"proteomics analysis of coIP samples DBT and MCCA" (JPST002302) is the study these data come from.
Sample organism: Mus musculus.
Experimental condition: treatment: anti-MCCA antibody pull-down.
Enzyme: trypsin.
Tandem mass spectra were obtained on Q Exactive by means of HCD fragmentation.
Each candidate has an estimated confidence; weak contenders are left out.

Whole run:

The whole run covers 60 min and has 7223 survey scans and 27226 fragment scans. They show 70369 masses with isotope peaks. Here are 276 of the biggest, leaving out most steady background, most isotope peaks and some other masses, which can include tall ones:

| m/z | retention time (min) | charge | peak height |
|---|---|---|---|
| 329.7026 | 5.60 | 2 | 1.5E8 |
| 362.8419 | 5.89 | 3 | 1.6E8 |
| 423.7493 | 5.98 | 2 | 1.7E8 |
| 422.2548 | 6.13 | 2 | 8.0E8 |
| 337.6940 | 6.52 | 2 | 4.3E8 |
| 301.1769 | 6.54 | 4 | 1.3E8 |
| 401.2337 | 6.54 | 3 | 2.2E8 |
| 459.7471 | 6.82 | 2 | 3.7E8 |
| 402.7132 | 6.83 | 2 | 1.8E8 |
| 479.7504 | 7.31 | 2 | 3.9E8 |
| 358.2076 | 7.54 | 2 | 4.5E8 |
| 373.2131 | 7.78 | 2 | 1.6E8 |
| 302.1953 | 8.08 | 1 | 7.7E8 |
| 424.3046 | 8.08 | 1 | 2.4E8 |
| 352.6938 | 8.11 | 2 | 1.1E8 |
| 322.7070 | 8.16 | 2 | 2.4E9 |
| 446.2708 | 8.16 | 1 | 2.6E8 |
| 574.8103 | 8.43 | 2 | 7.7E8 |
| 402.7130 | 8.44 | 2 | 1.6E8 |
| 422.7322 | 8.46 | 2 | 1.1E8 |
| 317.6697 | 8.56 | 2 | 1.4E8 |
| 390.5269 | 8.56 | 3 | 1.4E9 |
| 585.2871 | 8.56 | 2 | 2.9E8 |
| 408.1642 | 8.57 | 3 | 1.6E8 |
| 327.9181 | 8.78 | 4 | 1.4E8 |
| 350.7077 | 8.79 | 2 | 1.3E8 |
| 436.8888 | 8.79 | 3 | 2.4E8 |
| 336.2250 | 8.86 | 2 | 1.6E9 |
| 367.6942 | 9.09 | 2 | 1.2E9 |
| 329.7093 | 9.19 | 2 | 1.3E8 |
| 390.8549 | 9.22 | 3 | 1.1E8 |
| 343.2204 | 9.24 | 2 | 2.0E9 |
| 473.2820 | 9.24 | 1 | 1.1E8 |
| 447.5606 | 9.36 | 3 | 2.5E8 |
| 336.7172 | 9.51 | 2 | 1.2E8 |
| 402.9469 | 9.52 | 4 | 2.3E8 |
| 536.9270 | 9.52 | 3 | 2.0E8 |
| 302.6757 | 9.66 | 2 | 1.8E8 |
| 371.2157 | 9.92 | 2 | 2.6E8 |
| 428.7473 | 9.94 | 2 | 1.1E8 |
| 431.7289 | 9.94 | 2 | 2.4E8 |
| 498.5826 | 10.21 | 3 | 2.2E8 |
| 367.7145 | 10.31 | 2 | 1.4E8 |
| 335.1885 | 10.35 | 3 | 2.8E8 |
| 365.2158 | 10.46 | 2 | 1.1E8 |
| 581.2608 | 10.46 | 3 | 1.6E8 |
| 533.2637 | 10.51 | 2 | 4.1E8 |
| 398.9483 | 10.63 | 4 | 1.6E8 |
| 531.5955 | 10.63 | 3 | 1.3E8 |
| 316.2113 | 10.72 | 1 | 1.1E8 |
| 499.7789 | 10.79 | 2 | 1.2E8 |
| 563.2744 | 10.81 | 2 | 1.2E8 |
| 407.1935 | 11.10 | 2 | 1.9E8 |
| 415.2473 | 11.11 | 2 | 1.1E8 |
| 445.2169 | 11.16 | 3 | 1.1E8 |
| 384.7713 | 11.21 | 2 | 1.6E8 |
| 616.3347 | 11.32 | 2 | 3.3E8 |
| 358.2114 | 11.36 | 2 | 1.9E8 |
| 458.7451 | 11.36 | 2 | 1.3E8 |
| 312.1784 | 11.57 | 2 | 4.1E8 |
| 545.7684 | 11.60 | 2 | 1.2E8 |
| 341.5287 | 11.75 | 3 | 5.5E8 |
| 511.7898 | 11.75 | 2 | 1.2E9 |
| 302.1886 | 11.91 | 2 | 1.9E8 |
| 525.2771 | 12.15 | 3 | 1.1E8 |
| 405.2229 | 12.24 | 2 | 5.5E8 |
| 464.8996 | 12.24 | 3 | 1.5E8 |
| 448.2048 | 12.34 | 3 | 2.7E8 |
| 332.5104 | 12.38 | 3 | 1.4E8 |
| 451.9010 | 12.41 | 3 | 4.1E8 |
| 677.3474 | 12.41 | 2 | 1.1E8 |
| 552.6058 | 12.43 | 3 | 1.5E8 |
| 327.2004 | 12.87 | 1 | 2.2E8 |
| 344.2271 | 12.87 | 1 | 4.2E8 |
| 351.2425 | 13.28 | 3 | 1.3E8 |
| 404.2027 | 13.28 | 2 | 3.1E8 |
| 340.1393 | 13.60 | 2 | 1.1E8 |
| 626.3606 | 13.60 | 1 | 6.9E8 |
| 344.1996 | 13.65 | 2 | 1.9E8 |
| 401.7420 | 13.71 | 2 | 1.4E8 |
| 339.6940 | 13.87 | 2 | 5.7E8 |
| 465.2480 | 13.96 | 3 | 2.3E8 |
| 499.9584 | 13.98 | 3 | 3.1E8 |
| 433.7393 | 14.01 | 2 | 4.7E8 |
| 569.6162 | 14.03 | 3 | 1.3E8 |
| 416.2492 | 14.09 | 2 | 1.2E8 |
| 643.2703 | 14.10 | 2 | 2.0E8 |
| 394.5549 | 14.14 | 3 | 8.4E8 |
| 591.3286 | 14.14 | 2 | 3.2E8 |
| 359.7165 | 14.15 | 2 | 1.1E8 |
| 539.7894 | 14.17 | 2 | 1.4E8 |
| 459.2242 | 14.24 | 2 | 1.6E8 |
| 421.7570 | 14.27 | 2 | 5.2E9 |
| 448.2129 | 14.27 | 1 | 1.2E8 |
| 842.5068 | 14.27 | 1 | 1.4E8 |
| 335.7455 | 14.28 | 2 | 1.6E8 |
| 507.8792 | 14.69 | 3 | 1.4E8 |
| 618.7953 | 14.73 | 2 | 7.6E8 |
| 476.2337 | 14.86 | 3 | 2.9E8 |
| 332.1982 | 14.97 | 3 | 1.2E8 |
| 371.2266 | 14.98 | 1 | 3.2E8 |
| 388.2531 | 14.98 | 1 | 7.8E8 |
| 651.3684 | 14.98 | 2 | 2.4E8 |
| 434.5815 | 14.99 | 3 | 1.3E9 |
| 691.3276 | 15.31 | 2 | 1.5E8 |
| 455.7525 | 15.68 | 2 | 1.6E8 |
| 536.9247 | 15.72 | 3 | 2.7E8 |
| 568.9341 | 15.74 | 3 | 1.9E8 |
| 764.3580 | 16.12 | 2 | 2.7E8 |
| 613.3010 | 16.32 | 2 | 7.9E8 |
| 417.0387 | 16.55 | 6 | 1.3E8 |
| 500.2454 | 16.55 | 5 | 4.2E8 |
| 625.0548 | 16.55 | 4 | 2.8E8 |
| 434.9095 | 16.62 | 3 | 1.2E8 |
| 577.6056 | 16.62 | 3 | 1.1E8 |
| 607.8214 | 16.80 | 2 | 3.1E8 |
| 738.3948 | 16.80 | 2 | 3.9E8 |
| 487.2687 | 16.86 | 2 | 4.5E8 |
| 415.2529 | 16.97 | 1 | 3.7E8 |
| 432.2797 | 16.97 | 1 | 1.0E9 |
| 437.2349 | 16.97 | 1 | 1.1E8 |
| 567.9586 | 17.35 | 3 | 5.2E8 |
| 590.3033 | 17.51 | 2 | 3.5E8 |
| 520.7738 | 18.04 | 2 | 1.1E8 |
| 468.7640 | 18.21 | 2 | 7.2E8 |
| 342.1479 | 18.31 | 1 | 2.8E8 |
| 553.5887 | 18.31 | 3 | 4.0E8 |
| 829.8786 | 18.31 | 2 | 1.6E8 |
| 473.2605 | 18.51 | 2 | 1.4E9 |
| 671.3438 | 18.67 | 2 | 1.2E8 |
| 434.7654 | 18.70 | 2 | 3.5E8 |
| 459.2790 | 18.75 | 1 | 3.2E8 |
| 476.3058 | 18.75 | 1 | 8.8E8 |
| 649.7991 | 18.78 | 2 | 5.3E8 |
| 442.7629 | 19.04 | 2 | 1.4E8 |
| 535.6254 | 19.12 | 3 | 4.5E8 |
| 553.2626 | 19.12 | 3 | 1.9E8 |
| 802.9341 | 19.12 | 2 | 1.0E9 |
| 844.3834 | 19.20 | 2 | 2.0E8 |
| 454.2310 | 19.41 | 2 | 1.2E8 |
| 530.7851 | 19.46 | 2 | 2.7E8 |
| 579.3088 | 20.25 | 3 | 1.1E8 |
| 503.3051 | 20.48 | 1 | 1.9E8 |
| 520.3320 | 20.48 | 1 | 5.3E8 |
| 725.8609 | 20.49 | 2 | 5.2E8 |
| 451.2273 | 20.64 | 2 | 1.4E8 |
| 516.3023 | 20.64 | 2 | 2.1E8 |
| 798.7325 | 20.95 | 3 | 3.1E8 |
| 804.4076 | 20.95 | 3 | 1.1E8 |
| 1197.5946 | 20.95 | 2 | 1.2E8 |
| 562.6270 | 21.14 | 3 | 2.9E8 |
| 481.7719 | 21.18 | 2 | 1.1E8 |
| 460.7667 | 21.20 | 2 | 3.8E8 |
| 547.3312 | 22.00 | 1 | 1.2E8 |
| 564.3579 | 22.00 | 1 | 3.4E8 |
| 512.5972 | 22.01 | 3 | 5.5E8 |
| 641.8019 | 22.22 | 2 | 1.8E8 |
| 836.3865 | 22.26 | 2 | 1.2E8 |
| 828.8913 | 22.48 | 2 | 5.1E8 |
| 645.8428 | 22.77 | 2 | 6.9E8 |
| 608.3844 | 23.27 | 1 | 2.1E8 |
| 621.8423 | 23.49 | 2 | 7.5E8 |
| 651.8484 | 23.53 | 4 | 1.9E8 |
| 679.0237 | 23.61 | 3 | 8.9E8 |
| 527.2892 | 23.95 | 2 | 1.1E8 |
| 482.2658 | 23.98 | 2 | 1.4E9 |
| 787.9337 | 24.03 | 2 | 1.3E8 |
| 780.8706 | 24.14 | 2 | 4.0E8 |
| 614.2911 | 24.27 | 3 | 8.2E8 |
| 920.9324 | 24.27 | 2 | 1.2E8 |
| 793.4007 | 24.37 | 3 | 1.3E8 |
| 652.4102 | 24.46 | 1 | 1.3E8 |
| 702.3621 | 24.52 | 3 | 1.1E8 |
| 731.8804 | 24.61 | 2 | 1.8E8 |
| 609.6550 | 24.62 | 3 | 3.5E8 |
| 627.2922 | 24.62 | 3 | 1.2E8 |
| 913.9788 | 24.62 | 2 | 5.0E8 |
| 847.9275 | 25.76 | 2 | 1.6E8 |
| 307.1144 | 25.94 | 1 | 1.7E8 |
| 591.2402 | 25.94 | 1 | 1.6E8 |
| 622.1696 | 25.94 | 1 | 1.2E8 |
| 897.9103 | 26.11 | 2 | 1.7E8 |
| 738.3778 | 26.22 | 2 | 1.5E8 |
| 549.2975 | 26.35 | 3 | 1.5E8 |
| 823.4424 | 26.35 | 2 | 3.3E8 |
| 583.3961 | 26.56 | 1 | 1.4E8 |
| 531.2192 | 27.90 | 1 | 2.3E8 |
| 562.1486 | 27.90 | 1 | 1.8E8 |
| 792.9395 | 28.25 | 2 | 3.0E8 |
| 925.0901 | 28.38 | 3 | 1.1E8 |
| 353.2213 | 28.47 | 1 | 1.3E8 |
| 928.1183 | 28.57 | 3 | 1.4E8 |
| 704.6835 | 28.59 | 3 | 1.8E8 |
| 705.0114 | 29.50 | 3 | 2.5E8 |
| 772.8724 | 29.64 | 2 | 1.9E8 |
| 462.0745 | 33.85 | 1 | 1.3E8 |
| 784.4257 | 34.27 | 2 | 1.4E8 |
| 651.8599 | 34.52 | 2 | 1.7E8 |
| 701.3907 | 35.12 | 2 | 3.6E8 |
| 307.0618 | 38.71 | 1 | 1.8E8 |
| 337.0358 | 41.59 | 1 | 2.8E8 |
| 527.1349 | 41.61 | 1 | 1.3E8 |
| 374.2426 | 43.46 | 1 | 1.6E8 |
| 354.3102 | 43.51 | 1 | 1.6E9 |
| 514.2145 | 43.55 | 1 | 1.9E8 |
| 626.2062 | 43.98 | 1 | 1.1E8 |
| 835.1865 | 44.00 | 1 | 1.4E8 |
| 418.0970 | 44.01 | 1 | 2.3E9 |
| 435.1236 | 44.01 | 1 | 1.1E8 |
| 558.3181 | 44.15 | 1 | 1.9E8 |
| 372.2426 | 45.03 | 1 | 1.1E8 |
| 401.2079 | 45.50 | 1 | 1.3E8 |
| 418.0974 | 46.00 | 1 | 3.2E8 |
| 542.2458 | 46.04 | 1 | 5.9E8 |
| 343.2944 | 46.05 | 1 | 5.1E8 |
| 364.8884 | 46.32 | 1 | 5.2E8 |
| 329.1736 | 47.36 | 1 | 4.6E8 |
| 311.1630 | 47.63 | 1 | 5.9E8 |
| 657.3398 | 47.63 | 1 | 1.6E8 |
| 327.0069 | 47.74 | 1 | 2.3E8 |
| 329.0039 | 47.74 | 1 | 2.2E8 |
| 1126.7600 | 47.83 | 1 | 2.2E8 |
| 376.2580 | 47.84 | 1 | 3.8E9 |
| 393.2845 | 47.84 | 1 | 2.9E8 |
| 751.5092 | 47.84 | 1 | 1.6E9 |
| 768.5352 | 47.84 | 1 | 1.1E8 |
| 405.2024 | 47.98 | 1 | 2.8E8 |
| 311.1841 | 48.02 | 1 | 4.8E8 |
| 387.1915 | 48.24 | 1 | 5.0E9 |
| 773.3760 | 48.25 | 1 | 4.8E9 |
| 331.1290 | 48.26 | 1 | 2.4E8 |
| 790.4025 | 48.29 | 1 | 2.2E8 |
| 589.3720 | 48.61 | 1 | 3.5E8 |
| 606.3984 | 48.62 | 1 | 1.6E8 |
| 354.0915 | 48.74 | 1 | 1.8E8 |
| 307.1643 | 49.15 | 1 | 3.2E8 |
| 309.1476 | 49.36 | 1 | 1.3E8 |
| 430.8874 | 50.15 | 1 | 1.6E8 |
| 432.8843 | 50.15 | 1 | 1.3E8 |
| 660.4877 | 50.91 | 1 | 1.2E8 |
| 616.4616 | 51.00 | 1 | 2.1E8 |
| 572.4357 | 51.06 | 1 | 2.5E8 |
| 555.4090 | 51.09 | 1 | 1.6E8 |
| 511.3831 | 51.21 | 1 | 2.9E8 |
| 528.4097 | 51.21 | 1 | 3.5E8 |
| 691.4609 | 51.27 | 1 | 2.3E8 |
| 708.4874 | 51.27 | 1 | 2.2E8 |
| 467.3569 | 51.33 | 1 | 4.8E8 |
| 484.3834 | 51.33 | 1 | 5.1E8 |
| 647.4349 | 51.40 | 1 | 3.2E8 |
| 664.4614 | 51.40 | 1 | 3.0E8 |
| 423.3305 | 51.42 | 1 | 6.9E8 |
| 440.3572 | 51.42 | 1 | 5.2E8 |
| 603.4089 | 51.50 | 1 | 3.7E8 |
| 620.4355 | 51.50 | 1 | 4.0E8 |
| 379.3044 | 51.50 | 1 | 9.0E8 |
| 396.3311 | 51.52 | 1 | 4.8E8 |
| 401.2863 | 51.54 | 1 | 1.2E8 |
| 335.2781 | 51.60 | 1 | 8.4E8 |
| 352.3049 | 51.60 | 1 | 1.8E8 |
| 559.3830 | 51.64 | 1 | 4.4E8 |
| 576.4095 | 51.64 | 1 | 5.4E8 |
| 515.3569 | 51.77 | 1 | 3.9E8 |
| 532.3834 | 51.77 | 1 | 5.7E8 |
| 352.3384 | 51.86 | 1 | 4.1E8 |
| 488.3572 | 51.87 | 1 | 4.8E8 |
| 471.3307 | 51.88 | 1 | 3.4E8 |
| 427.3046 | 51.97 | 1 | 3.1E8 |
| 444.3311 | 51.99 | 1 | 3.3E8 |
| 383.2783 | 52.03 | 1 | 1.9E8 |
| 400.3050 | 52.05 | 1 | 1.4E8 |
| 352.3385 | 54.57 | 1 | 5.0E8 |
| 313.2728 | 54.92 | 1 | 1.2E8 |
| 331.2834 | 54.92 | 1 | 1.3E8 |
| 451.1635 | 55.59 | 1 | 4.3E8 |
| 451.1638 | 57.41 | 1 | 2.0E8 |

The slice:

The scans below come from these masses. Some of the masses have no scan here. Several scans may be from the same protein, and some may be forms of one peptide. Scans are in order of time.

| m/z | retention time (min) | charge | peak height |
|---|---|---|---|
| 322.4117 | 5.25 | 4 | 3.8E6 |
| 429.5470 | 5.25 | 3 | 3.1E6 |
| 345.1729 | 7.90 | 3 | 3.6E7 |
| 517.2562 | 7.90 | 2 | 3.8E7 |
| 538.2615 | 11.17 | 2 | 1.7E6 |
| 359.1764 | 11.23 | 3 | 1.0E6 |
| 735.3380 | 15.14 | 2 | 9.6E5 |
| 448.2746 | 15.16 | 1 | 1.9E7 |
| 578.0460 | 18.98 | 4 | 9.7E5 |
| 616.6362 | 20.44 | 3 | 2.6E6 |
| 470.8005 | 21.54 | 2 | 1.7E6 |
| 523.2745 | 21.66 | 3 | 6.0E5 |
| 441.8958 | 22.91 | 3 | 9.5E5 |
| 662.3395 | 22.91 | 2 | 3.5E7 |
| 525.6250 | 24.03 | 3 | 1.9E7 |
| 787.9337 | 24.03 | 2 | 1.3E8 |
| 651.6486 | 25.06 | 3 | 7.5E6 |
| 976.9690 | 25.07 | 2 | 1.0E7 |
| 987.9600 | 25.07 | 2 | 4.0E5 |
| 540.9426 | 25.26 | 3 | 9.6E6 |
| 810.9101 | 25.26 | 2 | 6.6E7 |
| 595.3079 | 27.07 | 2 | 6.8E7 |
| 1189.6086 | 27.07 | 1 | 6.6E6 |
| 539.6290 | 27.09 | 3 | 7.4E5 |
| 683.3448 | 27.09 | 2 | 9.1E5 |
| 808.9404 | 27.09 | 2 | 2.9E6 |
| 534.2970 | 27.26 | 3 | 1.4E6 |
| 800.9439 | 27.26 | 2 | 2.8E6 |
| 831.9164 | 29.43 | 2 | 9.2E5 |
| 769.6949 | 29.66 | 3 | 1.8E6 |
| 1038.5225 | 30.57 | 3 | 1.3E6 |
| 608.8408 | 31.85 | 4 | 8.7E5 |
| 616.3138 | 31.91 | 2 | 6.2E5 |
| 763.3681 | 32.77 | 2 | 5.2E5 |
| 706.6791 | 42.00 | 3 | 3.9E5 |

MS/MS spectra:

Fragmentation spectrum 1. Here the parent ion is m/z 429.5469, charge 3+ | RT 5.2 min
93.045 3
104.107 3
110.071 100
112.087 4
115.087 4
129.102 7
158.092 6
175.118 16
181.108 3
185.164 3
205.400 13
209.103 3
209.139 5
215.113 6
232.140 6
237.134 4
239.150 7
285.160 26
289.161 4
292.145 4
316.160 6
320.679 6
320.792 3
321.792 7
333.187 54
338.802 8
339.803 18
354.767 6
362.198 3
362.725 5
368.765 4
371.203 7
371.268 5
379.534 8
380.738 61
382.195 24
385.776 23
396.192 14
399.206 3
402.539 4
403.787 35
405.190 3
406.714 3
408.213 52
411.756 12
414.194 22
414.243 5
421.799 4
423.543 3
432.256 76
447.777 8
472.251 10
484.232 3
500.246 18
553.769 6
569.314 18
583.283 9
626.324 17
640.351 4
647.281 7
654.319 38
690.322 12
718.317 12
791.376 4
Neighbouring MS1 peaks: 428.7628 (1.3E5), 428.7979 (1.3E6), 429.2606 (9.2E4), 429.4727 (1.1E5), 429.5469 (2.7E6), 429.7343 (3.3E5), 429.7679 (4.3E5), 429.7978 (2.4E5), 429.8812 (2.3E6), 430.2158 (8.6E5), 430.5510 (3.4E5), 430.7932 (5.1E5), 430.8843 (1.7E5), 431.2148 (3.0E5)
Peptide candidates:
  VRDEM(ox)AHVTGR: 99%
Assigned peaks:
ion	m/z
y1	175.12
y2	232.14
y3	333.19
y4	432.26
y5	569.31
y5^2	285.16
y6	640.35
y6^2	320.68
b3	371.20
b4	500.25
b5	647.28
b6	718.32
y1-NH3	158.09
y2-NH3	215.11
y3-NH3	316.16
y4-H2O	414.24
b2-NH3	239.15
b5-CH4SO	583.28
b6-CH4SO	654.32
b7-CH4SO	791.38
a4	472.25
a6	690.32
precursor-CH4SO^3	408.21
precursor-H2O^3	423.54
AH-CO internal	181.11
AH internal	209.10
HV-CO internal	209.14
HV internal	237.13
H immonium	110.07
R-NH3 immonium	112.09

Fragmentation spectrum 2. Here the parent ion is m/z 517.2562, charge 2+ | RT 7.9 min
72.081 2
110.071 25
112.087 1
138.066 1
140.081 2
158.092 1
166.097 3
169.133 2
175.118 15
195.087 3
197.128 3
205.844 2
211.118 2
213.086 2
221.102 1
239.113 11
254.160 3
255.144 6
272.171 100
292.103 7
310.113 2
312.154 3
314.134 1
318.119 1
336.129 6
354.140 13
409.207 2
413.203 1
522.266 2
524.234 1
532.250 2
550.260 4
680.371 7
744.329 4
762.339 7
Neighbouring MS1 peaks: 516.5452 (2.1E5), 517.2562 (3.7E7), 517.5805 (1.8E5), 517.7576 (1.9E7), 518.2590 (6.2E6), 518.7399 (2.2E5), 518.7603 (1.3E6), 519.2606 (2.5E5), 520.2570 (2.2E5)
Peptide candidates:
  HTDPVPDPR: 99%
Assigned peaks:
ion	m/z
y1	175.12
y2	272.17
y6	680.37
b2	239.11
b3	354.14
b5	550.26
b7	762.34
y1-NH3	158.09
y2-H2O	254.16
y2-NH3	255.14
b2-H2O	221.10
b3-H2O	336.13
b5-H2O	532.25
b7-H2O	744.33
a2	211.12
a5	522.27
PV-CO internal	169.13
PV internal	197.13
DP internal	213.09
DPV internal	312.15
TDP internal	314.13
DPVP internal	409.21
TDPV internal	413.20
V immonium	72.08
H immonium	110.07
R-NH3 immonium	112.09

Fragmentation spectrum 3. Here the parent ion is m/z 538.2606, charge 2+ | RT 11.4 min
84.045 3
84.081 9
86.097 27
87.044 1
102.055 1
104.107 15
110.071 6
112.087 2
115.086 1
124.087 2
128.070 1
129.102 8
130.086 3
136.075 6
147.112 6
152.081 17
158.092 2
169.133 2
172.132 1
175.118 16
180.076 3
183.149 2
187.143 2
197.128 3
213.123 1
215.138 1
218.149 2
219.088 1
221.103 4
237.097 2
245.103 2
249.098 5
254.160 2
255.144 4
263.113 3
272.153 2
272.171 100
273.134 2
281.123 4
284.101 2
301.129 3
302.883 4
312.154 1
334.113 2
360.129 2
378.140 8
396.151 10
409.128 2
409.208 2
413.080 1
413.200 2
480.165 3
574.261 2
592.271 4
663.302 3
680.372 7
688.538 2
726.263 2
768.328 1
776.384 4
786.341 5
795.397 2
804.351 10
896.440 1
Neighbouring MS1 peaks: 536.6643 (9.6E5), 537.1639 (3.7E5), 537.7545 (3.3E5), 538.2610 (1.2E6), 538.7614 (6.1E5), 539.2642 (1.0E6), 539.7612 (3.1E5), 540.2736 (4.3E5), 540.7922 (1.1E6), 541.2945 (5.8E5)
Against scan 2, the neutral mass is about 42.01 Da heavier. The peaks in common include scan 2's y1, y2 and y6. Shifted by that mass: scan 2's b2 to 281.12, b3 to 396.15, b5 to 592.27, b7 to 804.35.
Peptide candidates:
  (ac)-HTDPVPDPR: 85%
  another sequence or form: 15%
Assigned peaks:
ion	m/z
y1	175.12
y2	272.17
y6	680.37
y7	795.40
y8	896.44
b1	180.08
b2	281.12
b3	396.15
b5	592.27
b7	804.35
y1-NH3	158.09
y2-H2O	254.16
y2-NH3	255.14
b2-H2O	263.11
b3-H2O	378.14
b5-H2O	574.26
b7-H2O	786.34
a1	152.08
PV-CO internal	169.13
PV internal	197.13
DPV internal	312.15
DPVP internal	409.21
TDPV internal	413.20
H immonium	110.07
R-NH3 immonium	112.09

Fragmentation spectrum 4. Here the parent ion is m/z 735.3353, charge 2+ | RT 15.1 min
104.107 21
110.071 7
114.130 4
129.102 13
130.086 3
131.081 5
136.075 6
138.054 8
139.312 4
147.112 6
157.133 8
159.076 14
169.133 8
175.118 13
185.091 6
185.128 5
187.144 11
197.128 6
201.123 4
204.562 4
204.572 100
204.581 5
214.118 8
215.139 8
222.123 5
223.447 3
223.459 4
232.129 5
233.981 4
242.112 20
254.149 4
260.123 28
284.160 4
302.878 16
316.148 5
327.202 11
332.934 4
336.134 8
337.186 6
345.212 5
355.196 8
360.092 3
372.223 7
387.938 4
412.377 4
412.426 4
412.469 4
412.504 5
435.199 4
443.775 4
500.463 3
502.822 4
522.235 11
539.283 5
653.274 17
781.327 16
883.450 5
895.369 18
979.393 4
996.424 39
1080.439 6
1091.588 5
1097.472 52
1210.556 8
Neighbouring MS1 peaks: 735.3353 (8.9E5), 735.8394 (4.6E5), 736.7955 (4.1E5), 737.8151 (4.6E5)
Peptide candidates: none found

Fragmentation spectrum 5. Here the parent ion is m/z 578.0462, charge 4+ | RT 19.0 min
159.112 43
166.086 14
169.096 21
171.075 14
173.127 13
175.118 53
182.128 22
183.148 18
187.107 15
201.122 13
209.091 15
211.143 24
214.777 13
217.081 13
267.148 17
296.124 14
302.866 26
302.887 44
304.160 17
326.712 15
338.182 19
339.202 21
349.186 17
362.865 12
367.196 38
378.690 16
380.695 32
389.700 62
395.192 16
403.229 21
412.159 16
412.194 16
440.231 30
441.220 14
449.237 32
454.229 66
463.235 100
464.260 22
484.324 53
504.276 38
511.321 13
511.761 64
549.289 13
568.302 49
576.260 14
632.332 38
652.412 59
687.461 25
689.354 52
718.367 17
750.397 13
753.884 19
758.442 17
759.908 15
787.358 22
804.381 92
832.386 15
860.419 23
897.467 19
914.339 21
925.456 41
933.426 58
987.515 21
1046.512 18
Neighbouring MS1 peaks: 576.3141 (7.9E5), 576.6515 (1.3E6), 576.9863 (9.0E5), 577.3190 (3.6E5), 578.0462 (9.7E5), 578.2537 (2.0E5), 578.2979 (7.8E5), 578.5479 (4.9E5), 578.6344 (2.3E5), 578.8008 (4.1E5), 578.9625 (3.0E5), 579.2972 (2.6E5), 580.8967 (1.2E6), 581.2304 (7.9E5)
Peptide candidates:
  RPASHQTFPLQLEN(deam)GQTVER: 95%
Assigned peaks:
ion	m/z
y1	175.12
y2	304.16
y3	403.23
y4	504.28
y5	632.33
y6	689.35
y7	804.38
y8	933.43
y9	1046.51
b5	549.29
b7^2	389.70
b8	925.46
b8^2	463.24
b9^2	511.76
b10^2	568.30
y7-NH3	787.36
b7-H2O^2	380.70
b8-H2O^2	454.23
a8	897.47
PA internal	169.10
TV-CO internal	173.13
PL-CO internal	183.15
TV internal	201.12
PL internal	211.14
PLQ internal	339.20

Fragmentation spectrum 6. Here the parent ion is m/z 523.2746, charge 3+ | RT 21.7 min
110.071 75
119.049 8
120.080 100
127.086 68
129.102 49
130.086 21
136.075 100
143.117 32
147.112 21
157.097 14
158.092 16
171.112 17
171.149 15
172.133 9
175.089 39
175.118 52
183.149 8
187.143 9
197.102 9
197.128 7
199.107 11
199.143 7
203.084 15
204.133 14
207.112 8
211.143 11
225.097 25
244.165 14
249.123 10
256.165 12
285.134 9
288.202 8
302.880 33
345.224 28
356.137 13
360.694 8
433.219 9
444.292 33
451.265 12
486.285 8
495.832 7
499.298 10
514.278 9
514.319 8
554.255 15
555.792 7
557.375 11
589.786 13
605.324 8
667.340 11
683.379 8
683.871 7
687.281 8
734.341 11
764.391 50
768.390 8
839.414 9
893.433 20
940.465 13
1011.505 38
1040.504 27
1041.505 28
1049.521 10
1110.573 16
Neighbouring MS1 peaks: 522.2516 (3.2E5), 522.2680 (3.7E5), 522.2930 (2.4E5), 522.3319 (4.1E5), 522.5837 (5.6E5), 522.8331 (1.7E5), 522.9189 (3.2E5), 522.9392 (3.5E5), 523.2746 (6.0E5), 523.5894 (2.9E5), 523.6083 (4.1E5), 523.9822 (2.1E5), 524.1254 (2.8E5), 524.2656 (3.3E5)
Peptide candidates:
  AMGVVVATGVNTEIGK and a sodium ion in place of a proton (+21.982 Da), position not fixed by the fragments: 90%
Assigned peaks:
ion	m/z
y1	147.11
y2	204.13
y8	839.41
y9	940.47
y10	1011.51
y11	1110.57
y11^2	555.79
y12^2	605.32
b2	203.08
y1-H2O	129.10
y1-NH3	130.09
y7-H2O	764.39
a2	175.09

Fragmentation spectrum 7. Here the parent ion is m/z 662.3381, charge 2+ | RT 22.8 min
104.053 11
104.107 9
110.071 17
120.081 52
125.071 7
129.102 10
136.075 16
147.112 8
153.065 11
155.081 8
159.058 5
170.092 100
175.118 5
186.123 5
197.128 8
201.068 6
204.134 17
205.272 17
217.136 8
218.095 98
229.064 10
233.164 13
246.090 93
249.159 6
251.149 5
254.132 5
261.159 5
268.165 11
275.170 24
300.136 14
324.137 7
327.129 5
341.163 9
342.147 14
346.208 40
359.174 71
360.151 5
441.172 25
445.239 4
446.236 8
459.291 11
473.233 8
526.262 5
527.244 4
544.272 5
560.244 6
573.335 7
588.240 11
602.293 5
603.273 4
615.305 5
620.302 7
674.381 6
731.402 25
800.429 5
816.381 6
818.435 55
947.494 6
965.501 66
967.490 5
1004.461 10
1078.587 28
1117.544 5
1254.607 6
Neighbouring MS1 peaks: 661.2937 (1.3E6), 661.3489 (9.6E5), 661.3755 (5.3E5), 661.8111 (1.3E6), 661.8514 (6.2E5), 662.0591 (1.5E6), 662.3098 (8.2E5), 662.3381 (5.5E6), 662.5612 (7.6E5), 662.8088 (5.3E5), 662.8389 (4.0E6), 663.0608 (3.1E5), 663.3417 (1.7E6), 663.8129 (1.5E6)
Peptide candidates:
  NMLFSGTNIAAGK: 99%
Assigned peaks:
ion	m/z
y1	147.11
y2	204.13
y3	275.17
y4	346.21
y5	459.29
y6	573.34
y7	674.38
y8	731.40
y9	818.44
y10	965.50
y11	1078.59
b2	246.09
b3	359.17
y1-H2O	129.10
y2-H2O	186.12
y9-H2O	800.43
y10-H2O	947.49
b2-NH3	229.06
b3-H2O	341.16
b3-NH3	342.15
a2	218.10
LF-CO internal	233.16
LF internal	261.16
SGTN internal	360.15
M immonium	104.05
F immonium	120.08

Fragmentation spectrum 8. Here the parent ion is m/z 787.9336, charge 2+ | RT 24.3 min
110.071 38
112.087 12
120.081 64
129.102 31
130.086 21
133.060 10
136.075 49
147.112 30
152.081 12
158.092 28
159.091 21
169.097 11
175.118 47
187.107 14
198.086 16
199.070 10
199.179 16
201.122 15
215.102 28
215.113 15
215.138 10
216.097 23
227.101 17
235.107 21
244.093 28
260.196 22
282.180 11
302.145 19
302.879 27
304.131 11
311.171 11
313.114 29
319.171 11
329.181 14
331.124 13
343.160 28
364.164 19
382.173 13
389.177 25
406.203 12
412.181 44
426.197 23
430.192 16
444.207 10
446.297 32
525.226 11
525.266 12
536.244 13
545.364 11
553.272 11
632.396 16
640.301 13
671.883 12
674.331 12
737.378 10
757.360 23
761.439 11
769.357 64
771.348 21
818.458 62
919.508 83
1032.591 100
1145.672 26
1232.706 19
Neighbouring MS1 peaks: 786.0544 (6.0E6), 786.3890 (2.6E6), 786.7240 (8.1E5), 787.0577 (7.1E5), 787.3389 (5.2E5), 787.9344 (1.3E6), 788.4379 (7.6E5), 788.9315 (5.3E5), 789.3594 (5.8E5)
Peptide candidates:
  VDQSILTGESVSVIK: 99%
Assigned peaks:
ion	m/z
y1	147.11
y2	260.20
y4	446.30
y5	545.36
y6	632.40
y7	761.44
y8	818.46
y9	919.51
y10	1032.59
y11	1145.67
y12	1232.71
b2	215.10
b3	343.16
b4	430.19
y1-H2O	129.10
y1-NH3	130.09
y13-H2O^2	671.88
b4-H2O	412.18
b5-H2O	525.27
a2	187.11
QSI-H2O internal	311.17
DQS-H2O internal	313.11
QSI internal	329.18
DQS internal	331.12
DQSI internal	444.21

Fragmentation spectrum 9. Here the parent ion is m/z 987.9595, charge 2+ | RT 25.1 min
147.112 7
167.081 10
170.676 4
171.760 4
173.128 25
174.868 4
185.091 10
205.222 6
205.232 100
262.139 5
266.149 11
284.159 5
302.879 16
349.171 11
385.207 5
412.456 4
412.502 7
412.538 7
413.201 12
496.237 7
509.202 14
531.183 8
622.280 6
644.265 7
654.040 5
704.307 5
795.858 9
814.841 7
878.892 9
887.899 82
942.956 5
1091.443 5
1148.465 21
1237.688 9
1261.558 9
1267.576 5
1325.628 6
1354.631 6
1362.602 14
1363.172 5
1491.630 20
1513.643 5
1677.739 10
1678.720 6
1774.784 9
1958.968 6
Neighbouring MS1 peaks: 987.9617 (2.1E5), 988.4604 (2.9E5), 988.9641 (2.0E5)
Peptide candidates: unassigned

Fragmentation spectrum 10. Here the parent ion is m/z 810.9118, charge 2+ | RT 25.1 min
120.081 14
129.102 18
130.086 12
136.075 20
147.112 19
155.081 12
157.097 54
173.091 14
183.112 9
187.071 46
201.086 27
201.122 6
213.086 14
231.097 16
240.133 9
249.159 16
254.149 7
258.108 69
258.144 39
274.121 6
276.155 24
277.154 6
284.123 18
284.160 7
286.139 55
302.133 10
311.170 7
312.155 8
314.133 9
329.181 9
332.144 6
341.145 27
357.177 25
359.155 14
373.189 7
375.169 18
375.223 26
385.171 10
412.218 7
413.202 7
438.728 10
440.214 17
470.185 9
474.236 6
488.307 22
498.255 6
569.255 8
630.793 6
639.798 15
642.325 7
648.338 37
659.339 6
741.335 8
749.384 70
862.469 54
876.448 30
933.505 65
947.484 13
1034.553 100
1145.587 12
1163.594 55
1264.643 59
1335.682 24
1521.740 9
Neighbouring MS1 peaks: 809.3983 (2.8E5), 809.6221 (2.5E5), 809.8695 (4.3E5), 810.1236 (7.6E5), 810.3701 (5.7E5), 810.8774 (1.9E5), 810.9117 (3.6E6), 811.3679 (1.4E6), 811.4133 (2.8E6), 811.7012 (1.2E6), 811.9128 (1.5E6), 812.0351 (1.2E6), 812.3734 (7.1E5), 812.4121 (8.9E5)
Peptide candidates:
  VGEATETALTC(cam)LVEK: 99%
Assigned peaks:
ion	m/z
y1	147.11
y2	276.16
y3	375.22
y4	488.31
y5	648.34
y6	749.38
y7	862.47
y8	933.51
y9	1034.55
y10	1163.59
y11	1264.64
y12	1335.68
y14	1521.74
b2	157.10
b3	286.14
b4	357.18
y1-NH3	130.09
y10-H2O	1145.59
y12-H2O^2	659.34
b5-H2O	440.21
b6-H2O	569.26
b8-H2O	741.34
a2	129.10
a3	258.14
a4	329.18
AT-H2O internal	155.08
AT internal	173.09
GE internal	187.07
EA internal	201.09
TE-H2O internal	213.09
TE internal	231.10
GEA internal	258.11
C(cam)L internal	274.12
EAT-H2O internal	284.12
EAT internal	302.13
TET-H2O internal	314.13
TET internal	332.14
GEAT internal	359.16
C(cam)LV internal	373.19
LTC(cam) internal	375.17
TC(cam)LV internal	474.24

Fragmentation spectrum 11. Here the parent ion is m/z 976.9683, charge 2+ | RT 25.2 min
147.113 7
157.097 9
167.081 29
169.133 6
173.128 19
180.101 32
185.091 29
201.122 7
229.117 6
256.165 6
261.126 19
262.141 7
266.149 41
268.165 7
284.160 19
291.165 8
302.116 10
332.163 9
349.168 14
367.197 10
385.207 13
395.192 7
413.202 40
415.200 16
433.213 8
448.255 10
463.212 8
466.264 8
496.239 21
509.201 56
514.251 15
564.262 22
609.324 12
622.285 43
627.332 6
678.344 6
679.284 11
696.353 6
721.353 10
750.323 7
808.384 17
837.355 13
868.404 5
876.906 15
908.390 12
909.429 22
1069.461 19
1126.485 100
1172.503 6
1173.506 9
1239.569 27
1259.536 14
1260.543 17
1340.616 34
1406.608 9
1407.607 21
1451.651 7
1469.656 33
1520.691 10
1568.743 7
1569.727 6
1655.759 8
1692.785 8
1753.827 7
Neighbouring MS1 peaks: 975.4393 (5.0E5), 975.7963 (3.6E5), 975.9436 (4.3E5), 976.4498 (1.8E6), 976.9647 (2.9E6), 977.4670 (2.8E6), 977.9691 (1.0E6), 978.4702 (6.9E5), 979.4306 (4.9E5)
Peptide candidates:
  SLPSVETLGC(cam)TSVIC(cam)SDK: 99%
Assigned peaks:
ion	m/z
y1	147.11
y2	262.14
y3	349.17
y4	509.20
y5	622.29
y6	721.35
y7	808.38
y8	909.43
y9	1069.46
y10	1126.49
y11	1239.57
y12	1340.62
y13	1469.66
y15	1655.76
y16^2	876.91
b2	201.12
b4	385.21
y13-H2O	1451.65
b4-H2O	367.20
b5-H2O	466.26
b7-H2O	696.35
a2	173.13
PS-CO internal	157.10
PS-H2O internal	167.08
PS internal	185.09
VE internal	229.12
PSV-H2O internal	266.15
PSV internal	284.16
PSVE internal	413.20
PSVET internal	514.25
PSVETL internal	627.33

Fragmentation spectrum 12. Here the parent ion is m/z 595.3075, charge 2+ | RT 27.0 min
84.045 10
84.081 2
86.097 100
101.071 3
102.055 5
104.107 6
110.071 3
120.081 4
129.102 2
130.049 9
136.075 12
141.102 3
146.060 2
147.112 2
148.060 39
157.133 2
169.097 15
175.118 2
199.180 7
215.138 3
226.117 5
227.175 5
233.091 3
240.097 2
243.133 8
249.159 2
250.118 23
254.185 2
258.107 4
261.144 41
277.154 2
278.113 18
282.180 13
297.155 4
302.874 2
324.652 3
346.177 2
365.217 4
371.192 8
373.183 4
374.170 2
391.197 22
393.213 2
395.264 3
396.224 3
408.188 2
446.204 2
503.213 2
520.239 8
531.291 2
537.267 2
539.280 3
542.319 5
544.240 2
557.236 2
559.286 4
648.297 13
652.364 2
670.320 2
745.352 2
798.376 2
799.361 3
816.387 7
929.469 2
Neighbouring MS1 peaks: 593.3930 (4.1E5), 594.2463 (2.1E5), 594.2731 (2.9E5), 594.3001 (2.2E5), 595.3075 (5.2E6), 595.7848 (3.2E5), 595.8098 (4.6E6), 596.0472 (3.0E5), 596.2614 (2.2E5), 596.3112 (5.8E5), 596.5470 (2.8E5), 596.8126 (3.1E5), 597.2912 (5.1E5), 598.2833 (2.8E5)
Peptide candidates:
  NYLEQPAILE: 99%
Assigned peaks:
ion	m/z
y1	148.06
y2	261.14
y5	542.32
b2	278.11
b3	391.20
b4	520.24
b5	648.30
b6	745.35
b7	816.39
b8	929.47
y1-H2O	130.05
y2-H2O	243.13
y6-H2O	652.36
b3-H2O	373.18
b3-NH3	374.17
b4-NH3	503.21
b7-H2O	798.38
b7-NH3	799.36
a2	250.12
PA-CO internal	141.10
PA internal	169.10
IL-CO internal	199.18
QP internal	226.12
IL internal	227.18
EQ-H2O internal	240.10
YL-CO internal	249.16
EQ internal	258.11
YL internal	277.15
PAI internal	282.18
QPA internal	297.16
LEQ internal	371.19
PAIL internal	395.26
E-H2O immonium	84.05
L/I immonium	86.10
Q immonium	101.07
E immonium	102.06
Y immonium	136.08

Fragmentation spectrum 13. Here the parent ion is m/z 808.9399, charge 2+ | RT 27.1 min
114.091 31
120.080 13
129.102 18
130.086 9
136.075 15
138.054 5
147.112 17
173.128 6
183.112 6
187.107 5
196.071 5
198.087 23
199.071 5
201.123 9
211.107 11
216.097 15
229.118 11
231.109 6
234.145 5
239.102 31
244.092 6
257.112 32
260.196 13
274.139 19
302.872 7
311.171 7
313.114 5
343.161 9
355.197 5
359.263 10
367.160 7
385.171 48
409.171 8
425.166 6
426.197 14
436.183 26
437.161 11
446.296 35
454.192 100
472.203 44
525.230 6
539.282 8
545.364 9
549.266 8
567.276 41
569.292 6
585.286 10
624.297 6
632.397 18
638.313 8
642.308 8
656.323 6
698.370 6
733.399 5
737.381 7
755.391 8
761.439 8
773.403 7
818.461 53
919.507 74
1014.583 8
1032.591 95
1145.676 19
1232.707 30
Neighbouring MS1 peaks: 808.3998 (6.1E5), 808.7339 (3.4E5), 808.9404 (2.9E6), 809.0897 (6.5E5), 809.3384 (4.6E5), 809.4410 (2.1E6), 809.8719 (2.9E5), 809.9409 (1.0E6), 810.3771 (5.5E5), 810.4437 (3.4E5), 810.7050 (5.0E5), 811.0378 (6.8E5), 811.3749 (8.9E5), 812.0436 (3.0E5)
Against scan 8, the neutral mass is about 42.01 Da heavier. Recurring here: that scan's y5, y6, y7, y8, y9, y10, y11 and y12. Moved by the same mass: scan 8's b2 to 257.11, b3 to 385.17, b4 to 472.20.
Peptide candidates:
  (ac)-VDQSILTGESVSVIK: 90%
Assigned peaks:
ion	m/z
y1	147.11
y2	260.20
y3	359.26
y4	446.30
y5	545.36
y6	632.40
y7	761.44
y8	818.46
y9	919.51
y10	1032.59
y11	1145.68
y12	1232.71
b2	257.11
b3	385.17
b4	472.20
b5	585.29
b6	698.37
y1-H2O	129.10
y1-NH3	130.09
y10-H2O	1014.58
b2-H2O	239.10
b3-H2O	367.16
b4-H2O	454.19
b5-H2O	567.28
a1	114.09
a2	229.12
SI-CO internal	173.13
SI-H2O internal	183.11
SV internal	187.11
QS-H2O internal	198.09
SI internal	201.12
QS internal	216.10
DQ internal	244.09
SVS internal	274.14

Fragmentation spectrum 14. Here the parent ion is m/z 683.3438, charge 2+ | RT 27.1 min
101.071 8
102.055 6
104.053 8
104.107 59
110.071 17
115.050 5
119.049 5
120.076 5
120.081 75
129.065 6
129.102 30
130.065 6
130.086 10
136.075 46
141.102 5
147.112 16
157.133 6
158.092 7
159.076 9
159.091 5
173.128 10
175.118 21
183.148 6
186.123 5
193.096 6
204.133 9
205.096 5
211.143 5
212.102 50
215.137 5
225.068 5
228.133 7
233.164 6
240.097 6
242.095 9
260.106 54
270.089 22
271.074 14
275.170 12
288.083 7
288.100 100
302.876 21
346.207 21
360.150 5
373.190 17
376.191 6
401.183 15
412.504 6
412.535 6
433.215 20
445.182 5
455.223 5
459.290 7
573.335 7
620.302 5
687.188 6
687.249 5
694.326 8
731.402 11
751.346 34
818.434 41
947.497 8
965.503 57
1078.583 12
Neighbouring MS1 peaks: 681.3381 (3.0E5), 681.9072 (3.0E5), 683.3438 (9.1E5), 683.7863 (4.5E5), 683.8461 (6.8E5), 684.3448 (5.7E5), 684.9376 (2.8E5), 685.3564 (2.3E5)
Peptide candidates:
  (ac)-NMLFSGTNIAAGK: 45%
  another sequence or form: 55%
Assigned peaks:
ion	m/z
y1	147.11
y2	204.13
y3	275.17
y4	346.21
y5	459.29
y6	573.34
y8	731.40
y9	818.43
y10	965.50
y11	1078.58
b2	288.10
b3	401.18
y1-H2O	129.10
y1-NH3	130.09
y2-H2O	186.12
y10-H2O	947.50
b2-H2O	270.09
b2-NH3	271.07
a1	129.07
a2	260.11
a3	373.19
GT internal	159.08
NI internal	228.13
SGTN internal	360.15
M immonium	104.05
F immonium	120.08

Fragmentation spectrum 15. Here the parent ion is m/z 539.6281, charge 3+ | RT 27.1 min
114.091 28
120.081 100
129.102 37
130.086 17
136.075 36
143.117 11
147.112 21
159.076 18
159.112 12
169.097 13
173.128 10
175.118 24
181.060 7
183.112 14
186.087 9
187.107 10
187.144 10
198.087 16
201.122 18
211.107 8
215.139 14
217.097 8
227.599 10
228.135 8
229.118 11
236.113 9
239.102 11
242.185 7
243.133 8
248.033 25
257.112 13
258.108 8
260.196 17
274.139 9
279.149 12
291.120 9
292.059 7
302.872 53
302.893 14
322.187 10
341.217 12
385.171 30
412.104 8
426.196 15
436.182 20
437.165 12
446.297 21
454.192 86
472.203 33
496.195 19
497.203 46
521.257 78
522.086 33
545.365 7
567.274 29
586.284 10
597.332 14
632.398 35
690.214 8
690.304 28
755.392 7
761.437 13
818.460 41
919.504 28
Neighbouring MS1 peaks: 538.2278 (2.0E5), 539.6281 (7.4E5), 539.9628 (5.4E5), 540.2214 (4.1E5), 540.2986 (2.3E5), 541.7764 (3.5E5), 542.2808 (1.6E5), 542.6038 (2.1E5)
Same neutral mass as scan 13, at another charge and at about the same time. Shared peaks include that scan's y1, y2, y4, y5, y6, y7, y8 and y9.
Peptide candidates:
  (ac)-VDQSILTGESVSVIK: 85%
  another sequence or form: 15%
Assigned peaks:
ion	m/z
y1	147.11
y2	260.20
y4	446.30
y5	545.37
y6	632.40
y7	761.44
y8	818.46
y9	919.50
b2	257.11
b3	385.17
b4	472.20
y1-H2O	129.10
y1-NH3	130.09
y2-H2O	242.19
y4-NH3^2	215.14
b2-H2O	239.10
b4-H2O	454.19
b5-H2O	567.27
a1	114.09
a2	229.12
SVS internal	274.14

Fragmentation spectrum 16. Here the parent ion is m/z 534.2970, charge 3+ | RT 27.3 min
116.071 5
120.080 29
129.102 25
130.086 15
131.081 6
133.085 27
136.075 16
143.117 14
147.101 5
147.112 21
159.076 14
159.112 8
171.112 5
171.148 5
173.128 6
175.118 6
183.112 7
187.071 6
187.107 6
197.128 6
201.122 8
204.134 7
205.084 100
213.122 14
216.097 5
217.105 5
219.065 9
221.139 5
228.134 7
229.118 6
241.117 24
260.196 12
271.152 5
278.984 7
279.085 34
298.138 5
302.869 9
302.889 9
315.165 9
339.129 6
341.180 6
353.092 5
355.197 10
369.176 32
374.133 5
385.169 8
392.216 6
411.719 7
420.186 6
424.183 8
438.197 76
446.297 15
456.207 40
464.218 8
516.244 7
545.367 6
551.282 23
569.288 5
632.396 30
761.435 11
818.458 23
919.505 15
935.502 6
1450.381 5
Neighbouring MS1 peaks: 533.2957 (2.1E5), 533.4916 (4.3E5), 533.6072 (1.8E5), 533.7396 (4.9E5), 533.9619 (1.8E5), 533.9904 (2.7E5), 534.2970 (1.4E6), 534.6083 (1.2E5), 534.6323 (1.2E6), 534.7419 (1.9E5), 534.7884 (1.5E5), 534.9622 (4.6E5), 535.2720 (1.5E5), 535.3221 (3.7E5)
Against scan 8, this peptide measures about 26.02 Da heavier. The peaks in common include that scan's y1, y2, y4, y5, y6, y7, y8 and y9. Shifted by that mass: that scan's b2 to 241.12, b3 to 369.18, b4 to 456.21.
Peptide candidates:
  (+26)-VDQSILTGESVSVIK: 90%
Assigned peaks:
ion	m/z
y1	147.11
y2	260.20
y4	446.30
y5	545.37
y6	632.40
y7	761.44
y8	818.46
y9	919.51
b2	241.12
b3	369.18
b4	456.21
b5	569.29
y1-H2O	129.10
y1-NH3	130.09
b4-H2O	438.20
b5-H2O	551.28
a2	213.12
a3	341.18
TG-CO internal	131.08
TG internal	159.08
SV-CO internal	159.11
SI-CO internal	173.13
SI-H2O internal	183.11
GE internal	187.07
SV internal	187.11
SI internal	201.12
QS internal	216.10

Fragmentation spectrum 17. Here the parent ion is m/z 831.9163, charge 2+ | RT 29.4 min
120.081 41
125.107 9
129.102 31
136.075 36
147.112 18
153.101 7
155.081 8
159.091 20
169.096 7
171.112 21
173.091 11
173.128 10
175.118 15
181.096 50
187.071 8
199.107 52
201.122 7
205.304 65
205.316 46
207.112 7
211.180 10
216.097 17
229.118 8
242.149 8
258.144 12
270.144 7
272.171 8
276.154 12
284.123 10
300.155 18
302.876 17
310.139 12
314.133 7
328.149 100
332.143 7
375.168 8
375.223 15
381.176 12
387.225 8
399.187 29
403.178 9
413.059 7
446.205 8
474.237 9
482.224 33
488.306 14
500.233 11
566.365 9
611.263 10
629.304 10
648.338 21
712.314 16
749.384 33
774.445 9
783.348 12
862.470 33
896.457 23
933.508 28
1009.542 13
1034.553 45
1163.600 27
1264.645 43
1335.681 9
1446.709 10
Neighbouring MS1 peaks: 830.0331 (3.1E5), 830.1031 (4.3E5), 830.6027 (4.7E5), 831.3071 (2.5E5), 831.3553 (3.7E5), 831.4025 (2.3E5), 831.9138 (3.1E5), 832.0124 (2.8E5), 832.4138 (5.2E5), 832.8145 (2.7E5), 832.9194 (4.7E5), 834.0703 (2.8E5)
Against scan 10, the neutral mass is about 42.01 Da heavier. The peaks in common include that scan's y5, y6, y7, y8, y9, y10, y11 and y12. Moved by the same mass: that scan's b2 to 199.11, b3 to 328.15, b4 to 399.19.
Peptide candidates:
  (ac)-VGEATETALTC(cam)LVEK: 70%
  another sequence or form: 30%
Assigned peaks:
ion	m/z
y1	147.11
y2	276.15
y3	375.22
y4	488.31
y5	648.34
y6	749.38
y7	862.47
y8	933.51
y9	1034.55
y10	1163.60
y11	1264.65
y12	1335.68
b2	199.11
b3	328.15
b4	399.19
b5	500.23
y1-H2O	129.10
y2-H2O	258.14
y13-H2O	1446.71
b2-H2O	181.10
b3-H2O	310.14
b4-H2O	381.18
b5-H2O	482.22
b6-H2O	611.26
b7-H2O	712.31
b8-H2O	783.35
a2	171.11
a3	300.16
AT-H2O internal	155.08
AT internal	173.09
GE internal	187.07
VE-CO internal	201.12
VE internal	229.12
TET-H2O internal	314.13
TET internal	332.14
LTC(cam) internal	375.17
TALT internal	387.23
ALTC(cam) internal	446.21
TC(cam)LV internal	474.24

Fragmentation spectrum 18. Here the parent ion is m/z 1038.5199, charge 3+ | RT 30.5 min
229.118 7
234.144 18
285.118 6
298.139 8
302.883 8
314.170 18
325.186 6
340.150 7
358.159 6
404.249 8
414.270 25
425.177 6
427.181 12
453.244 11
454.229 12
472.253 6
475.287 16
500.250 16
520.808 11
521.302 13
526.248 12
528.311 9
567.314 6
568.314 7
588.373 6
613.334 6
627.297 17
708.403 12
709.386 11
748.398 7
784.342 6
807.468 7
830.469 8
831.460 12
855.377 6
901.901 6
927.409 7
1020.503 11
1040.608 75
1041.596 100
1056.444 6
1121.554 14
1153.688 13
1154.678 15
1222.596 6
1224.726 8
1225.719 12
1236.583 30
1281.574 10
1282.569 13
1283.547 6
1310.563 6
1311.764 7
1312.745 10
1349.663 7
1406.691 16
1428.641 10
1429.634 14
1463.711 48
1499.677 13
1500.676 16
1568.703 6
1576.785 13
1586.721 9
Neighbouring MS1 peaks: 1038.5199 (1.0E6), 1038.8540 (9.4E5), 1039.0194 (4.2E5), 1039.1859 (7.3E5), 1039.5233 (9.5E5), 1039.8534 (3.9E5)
Peptide candidates: unassigned

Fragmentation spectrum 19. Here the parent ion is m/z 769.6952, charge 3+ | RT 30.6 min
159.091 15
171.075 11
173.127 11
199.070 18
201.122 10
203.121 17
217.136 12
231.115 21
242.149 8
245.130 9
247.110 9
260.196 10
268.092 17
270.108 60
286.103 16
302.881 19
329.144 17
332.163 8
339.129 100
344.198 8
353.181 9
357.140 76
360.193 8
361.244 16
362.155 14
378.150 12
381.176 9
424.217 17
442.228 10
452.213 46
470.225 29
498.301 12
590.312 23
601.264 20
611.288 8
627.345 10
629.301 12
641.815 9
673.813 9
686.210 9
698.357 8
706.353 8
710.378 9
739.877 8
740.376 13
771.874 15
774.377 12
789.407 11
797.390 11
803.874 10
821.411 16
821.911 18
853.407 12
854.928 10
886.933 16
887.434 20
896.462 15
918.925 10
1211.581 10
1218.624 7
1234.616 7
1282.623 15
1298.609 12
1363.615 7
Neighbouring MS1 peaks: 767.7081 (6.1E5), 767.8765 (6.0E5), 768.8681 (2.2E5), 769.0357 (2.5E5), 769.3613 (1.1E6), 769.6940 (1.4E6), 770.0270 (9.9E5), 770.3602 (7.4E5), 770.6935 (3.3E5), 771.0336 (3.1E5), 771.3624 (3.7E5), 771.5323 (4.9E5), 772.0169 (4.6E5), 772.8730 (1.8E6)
Peptide candidates:
  C(cam)HKRTGFSTSPESPYTHWK at M+1: 35%
  another sequence or form: 65%
Assigned peaks:
ion	m/z
b6	740.38
b7	887.43
b16^2	918.93
y14-NH3^2	803.87
W immonium	159.09

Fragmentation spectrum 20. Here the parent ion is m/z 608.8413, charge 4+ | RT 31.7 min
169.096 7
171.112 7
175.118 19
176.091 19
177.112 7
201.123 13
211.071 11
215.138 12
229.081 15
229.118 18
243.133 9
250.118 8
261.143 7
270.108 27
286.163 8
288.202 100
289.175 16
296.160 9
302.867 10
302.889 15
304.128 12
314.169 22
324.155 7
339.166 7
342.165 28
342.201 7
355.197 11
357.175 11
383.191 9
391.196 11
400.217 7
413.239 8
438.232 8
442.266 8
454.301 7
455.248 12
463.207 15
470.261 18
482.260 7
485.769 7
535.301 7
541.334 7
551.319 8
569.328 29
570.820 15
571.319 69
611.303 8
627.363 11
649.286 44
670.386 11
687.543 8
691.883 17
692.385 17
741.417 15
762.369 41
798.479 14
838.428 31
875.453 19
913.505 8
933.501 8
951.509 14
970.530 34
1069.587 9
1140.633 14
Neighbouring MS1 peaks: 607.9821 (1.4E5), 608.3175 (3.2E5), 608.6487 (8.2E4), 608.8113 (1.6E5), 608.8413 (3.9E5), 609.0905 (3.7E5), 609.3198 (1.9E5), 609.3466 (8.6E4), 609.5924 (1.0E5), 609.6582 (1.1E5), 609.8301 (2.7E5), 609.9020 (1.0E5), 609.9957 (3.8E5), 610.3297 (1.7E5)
Peptide candidates:
  (ac)-AKDIVPGDIVEIAVGDKVPADIR: 80%
  another sequence or form: 20%
Assigned peaks:
ion	m/z
y1	175.12
y2	288.20
y5	571.32
y5^2	286.16
y6	670.39
y7	798.48
y8	913.51
y9	970.53
y9^2	485.77
y10	1069.59
y10^2	535.30
y11	1140.63
y11^2	570.82
y12^2	627.36
y13^2	691.88
y14^2	741.42
b3	357.18
b4	470.26
b5	569.33
b8	838.43
b9	951.51
b3-H2O	339.17
b5-H2O	551.32
b9-H2O	933.50
a4	442.27
a5	541.33
PA internal	169.10
AV internal	171.11
DI-CO internal	201.12
EI-CO internal	215.14
DI internal	229.12
EI internal	243.13
PGD internal	270.11
EIA-H2O internal	296.16
EIA internal	314.17
IVE internal	342.20
PGDI internal	383.19
VGDK internal	400.22
VEIA internal	413.24
PGDIV internal	482.26
PGDIVE internal	611.30
y13^2 isotope	692.39

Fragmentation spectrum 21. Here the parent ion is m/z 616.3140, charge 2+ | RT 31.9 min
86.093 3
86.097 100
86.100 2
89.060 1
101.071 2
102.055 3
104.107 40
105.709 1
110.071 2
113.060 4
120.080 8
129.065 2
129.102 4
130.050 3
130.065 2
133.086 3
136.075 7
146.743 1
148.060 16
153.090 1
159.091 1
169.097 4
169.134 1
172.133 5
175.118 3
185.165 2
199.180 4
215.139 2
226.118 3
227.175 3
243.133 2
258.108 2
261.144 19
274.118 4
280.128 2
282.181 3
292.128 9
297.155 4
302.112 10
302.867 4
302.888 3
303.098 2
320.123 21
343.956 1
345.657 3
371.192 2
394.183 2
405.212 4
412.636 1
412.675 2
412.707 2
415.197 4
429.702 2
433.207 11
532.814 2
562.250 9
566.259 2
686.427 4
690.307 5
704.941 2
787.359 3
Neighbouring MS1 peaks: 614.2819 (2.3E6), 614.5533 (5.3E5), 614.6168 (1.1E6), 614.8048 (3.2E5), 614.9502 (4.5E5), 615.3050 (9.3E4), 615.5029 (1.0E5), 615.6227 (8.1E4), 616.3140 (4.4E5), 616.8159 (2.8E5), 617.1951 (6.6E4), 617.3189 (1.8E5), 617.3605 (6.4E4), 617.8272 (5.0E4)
Compared with scan 12, the neutral mass is about 42.01 Da heavier. Shared peaks include that scan's y1 and y2. Shifted by that mass: scan 12's b2 to 320.12, b3 to 433.21, b4 to 562.25, b5 to 690.31, b6 to 787.36.
Peptide candidates:
  (ac)-NYLEQPAILE: 75%
  another sequence or form: 25%
Assigned peaks:
ion	m/z
y1	148.06
y2	261.14
b2	320.12
b3	433.21
b4	562.25
b5	690.31
b6	787.36
y1-H2O	130.05
y2-H2O	243.13
b2-H2O	302.11
b2-NH3	303.10
b3-H2O	415.20
a1	129.07
a2	292.13
a3	405.21
PA internal	169.10
IL-CO internal	199.18
QP internal	226.12
IL internal	227.18
EQ internal	258.11
PAI internal	282.18
QPA internal	297.16
LEQ internal	371.19
L/I immonium	86.10
Q immonium	101.07
E immonium	102.06
Y immonium	136.08

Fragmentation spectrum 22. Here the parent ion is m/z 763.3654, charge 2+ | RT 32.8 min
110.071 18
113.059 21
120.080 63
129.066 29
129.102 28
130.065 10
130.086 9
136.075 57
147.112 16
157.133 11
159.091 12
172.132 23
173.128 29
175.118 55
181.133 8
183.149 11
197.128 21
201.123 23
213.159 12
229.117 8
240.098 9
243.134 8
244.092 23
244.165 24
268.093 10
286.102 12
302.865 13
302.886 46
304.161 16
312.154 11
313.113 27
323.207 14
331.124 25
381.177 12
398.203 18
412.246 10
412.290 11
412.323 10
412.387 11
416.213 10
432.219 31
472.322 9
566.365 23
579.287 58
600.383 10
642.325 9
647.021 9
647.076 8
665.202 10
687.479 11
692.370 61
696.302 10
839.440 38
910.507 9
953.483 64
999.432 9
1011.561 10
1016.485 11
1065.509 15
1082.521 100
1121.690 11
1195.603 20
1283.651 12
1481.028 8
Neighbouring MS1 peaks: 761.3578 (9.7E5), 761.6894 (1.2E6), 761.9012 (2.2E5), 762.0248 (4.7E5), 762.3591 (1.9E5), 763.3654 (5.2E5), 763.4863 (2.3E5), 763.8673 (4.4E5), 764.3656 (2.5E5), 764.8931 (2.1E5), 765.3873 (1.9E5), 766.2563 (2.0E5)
Peptide candidates:
  GADSLENFLFQER: 99%
Assigned peaks:
ion	m/z
y1	175.12
y2	304.16
y3	432.22
y4	579.29
y5	692.37
y6	839.44
y7	953.48
y8	1082.52
y9	1195.60
b2	129.07
b3	244.09
b4	331.12
b4-H2O	313.11
SL-CO internal	173.13
SL internal	201.12
LE internal	243.13
F immonium	120.08

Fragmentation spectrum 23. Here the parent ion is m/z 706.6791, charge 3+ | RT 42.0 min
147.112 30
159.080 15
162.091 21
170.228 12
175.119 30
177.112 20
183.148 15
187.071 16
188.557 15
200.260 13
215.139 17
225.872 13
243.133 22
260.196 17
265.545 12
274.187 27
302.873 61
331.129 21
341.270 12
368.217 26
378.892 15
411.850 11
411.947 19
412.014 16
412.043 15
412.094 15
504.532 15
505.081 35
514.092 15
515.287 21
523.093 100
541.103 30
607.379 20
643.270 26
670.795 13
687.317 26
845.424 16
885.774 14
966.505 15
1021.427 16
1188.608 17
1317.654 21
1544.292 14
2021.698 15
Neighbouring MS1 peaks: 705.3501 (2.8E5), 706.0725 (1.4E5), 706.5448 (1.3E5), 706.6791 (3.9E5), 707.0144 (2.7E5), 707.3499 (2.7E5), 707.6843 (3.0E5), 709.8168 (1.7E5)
Peptide candidates:
  ADLEMQIESLTEELAYLK with a sodium ion in place of a proton (+21.982 Da) (unlocalised): 40%
  another sequence or form: 60%
Assigned peaks:
ion	m/z
y1	147.11
y2	260.20
y5	607.38
y10	1188.61
y11	1317.65
y14^2	845.42
b2	187.07

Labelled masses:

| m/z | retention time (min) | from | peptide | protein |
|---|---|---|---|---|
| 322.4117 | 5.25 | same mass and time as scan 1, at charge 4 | VRDEM(ox)AHVTGR | Ago3 |
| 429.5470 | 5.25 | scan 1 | VRDEM(ox)AHVTGR | Ago3 |
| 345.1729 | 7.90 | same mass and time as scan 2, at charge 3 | HTDPVPDPR | Atp2a2 (or a close relative) |
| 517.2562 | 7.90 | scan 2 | HTDPVPDPR | Atp2a2 (or a close relative) |
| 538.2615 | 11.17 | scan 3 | (ac)-HTDPVPDPR | Atp2a2 (or a close relative) |
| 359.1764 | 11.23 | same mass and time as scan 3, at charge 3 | (ac)-HTDPVPDPR | Atp2a2 (or a close relative) |
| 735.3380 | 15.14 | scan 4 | not assigned | - |
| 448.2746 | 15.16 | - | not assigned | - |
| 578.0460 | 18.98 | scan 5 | RPASHQTFPLQLEN(deam)GQTVER | Ago3 |
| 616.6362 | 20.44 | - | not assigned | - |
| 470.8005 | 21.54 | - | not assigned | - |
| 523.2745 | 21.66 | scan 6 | AMGVVVATGVNTEIGK + a sodium ion in place of a proton (+21.982 Da) (site open) | Atp2a2 |
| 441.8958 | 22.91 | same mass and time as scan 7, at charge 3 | NMLFSGTNIAAGK | Atp2a2 (or a close relative) |
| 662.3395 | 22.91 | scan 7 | NMLFSGTNIAAGK | Atp2a2 (or a close relative) |
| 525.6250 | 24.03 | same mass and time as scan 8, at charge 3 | VDQSILTGESVSVIK | Atp2a2 (or a close relative) |
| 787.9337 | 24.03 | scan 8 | VDQSILTGESVSVIK | Atp2a2 (or a close relative) |
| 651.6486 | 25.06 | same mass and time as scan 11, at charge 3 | SLPSVETLGC(cam)TSVIC(cam)SDK | Atp2a2 (or a close relative) |
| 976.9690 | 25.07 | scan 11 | SLPSVETLGC(cam)TSVIC(cam)SDK | Atp2a2 (or a close relative) |
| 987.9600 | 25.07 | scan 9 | not assigned | - |
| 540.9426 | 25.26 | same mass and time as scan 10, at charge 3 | VGEATETALTC(cam)LVEK | Atp2a2 (or a close relative) |
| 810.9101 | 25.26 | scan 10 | VGEATETALTC(cam)LVEK | Atp2a2 (or a close relative) |
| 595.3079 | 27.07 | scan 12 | NYLEQPAILE | a variant or close relative of Atp2a2 |
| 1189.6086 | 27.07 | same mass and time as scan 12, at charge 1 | NYLEQPAILE | a variant or close relative of Atp2a2 |
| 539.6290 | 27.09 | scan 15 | (ac)-VDQSILTGESVSVIK | Atp2a2 (or a close relative) |
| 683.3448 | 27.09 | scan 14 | (ac)-NMLFSGTNIAAGK (only a guess) | Atp2a2 (or a close relative), if the peptide is right |
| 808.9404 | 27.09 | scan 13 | (ac)-VDQSILTGESVSVIK | Atp2a2 (or a close relative) |
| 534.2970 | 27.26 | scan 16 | (+26)-VDQSILTGESVSVIK | Atp2a2 (or a close relative) |
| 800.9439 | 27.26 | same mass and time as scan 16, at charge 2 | (+26)-VDQSILTGESVSVIK | Atp2a2 (or a close relative) |
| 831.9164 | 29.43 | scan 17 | (ac)-VGEATETALTC(cam)LVEK (uncertain) | Atp2a2 (or a close relative), if the peptide is right |
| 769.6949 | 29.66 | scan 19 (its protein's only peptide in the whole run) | C(cam)HKRTGFSTSPESPYTHWK at M+1 (only a guess) | Prmt1, if the peptide is right (rests on one peptide) |
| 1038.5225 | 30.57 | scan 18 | not assigned | - |
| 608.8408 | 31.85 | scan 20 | (ac)-AKDIVPGDIVEIAVGDKVPADIR (uncertain) | Atp2a2, if the peptide is right |
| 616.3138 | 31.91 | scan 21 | (ac)-NYLEQPAILE (uncertain) | a variant or close relative of Atp2a2, if the peptide is right |
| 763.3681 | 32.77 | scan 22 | GADSLENFLFQER | Ddx3y |
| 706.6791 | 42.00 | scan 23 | ADLEMQIESLTEELAYLK with a sodium ion in place of a proton (+21.982 Da) (unlocalised) (only a guess) | KRT10 of Homo sapiens (or a close relative), a contaminant, if the peptide is right |

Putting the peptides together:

- Scans 1 and 5: 2 peptides of Protein argonaute-3 (Ago3, Q8CJF9). These scans cover residues 288-307 and 402-412 of its 860 residues.
- Scans 2, 3, 6, 7, 8, 10, 11, 12, 13, 15 and 16: 7 peptides of Sarcoplasmic/endoplasmic reticulum calcium ATPase 2 (Atp2a2, O55143) or of its close relatives. Scans 14, 17, 20 and 21 may belong here too.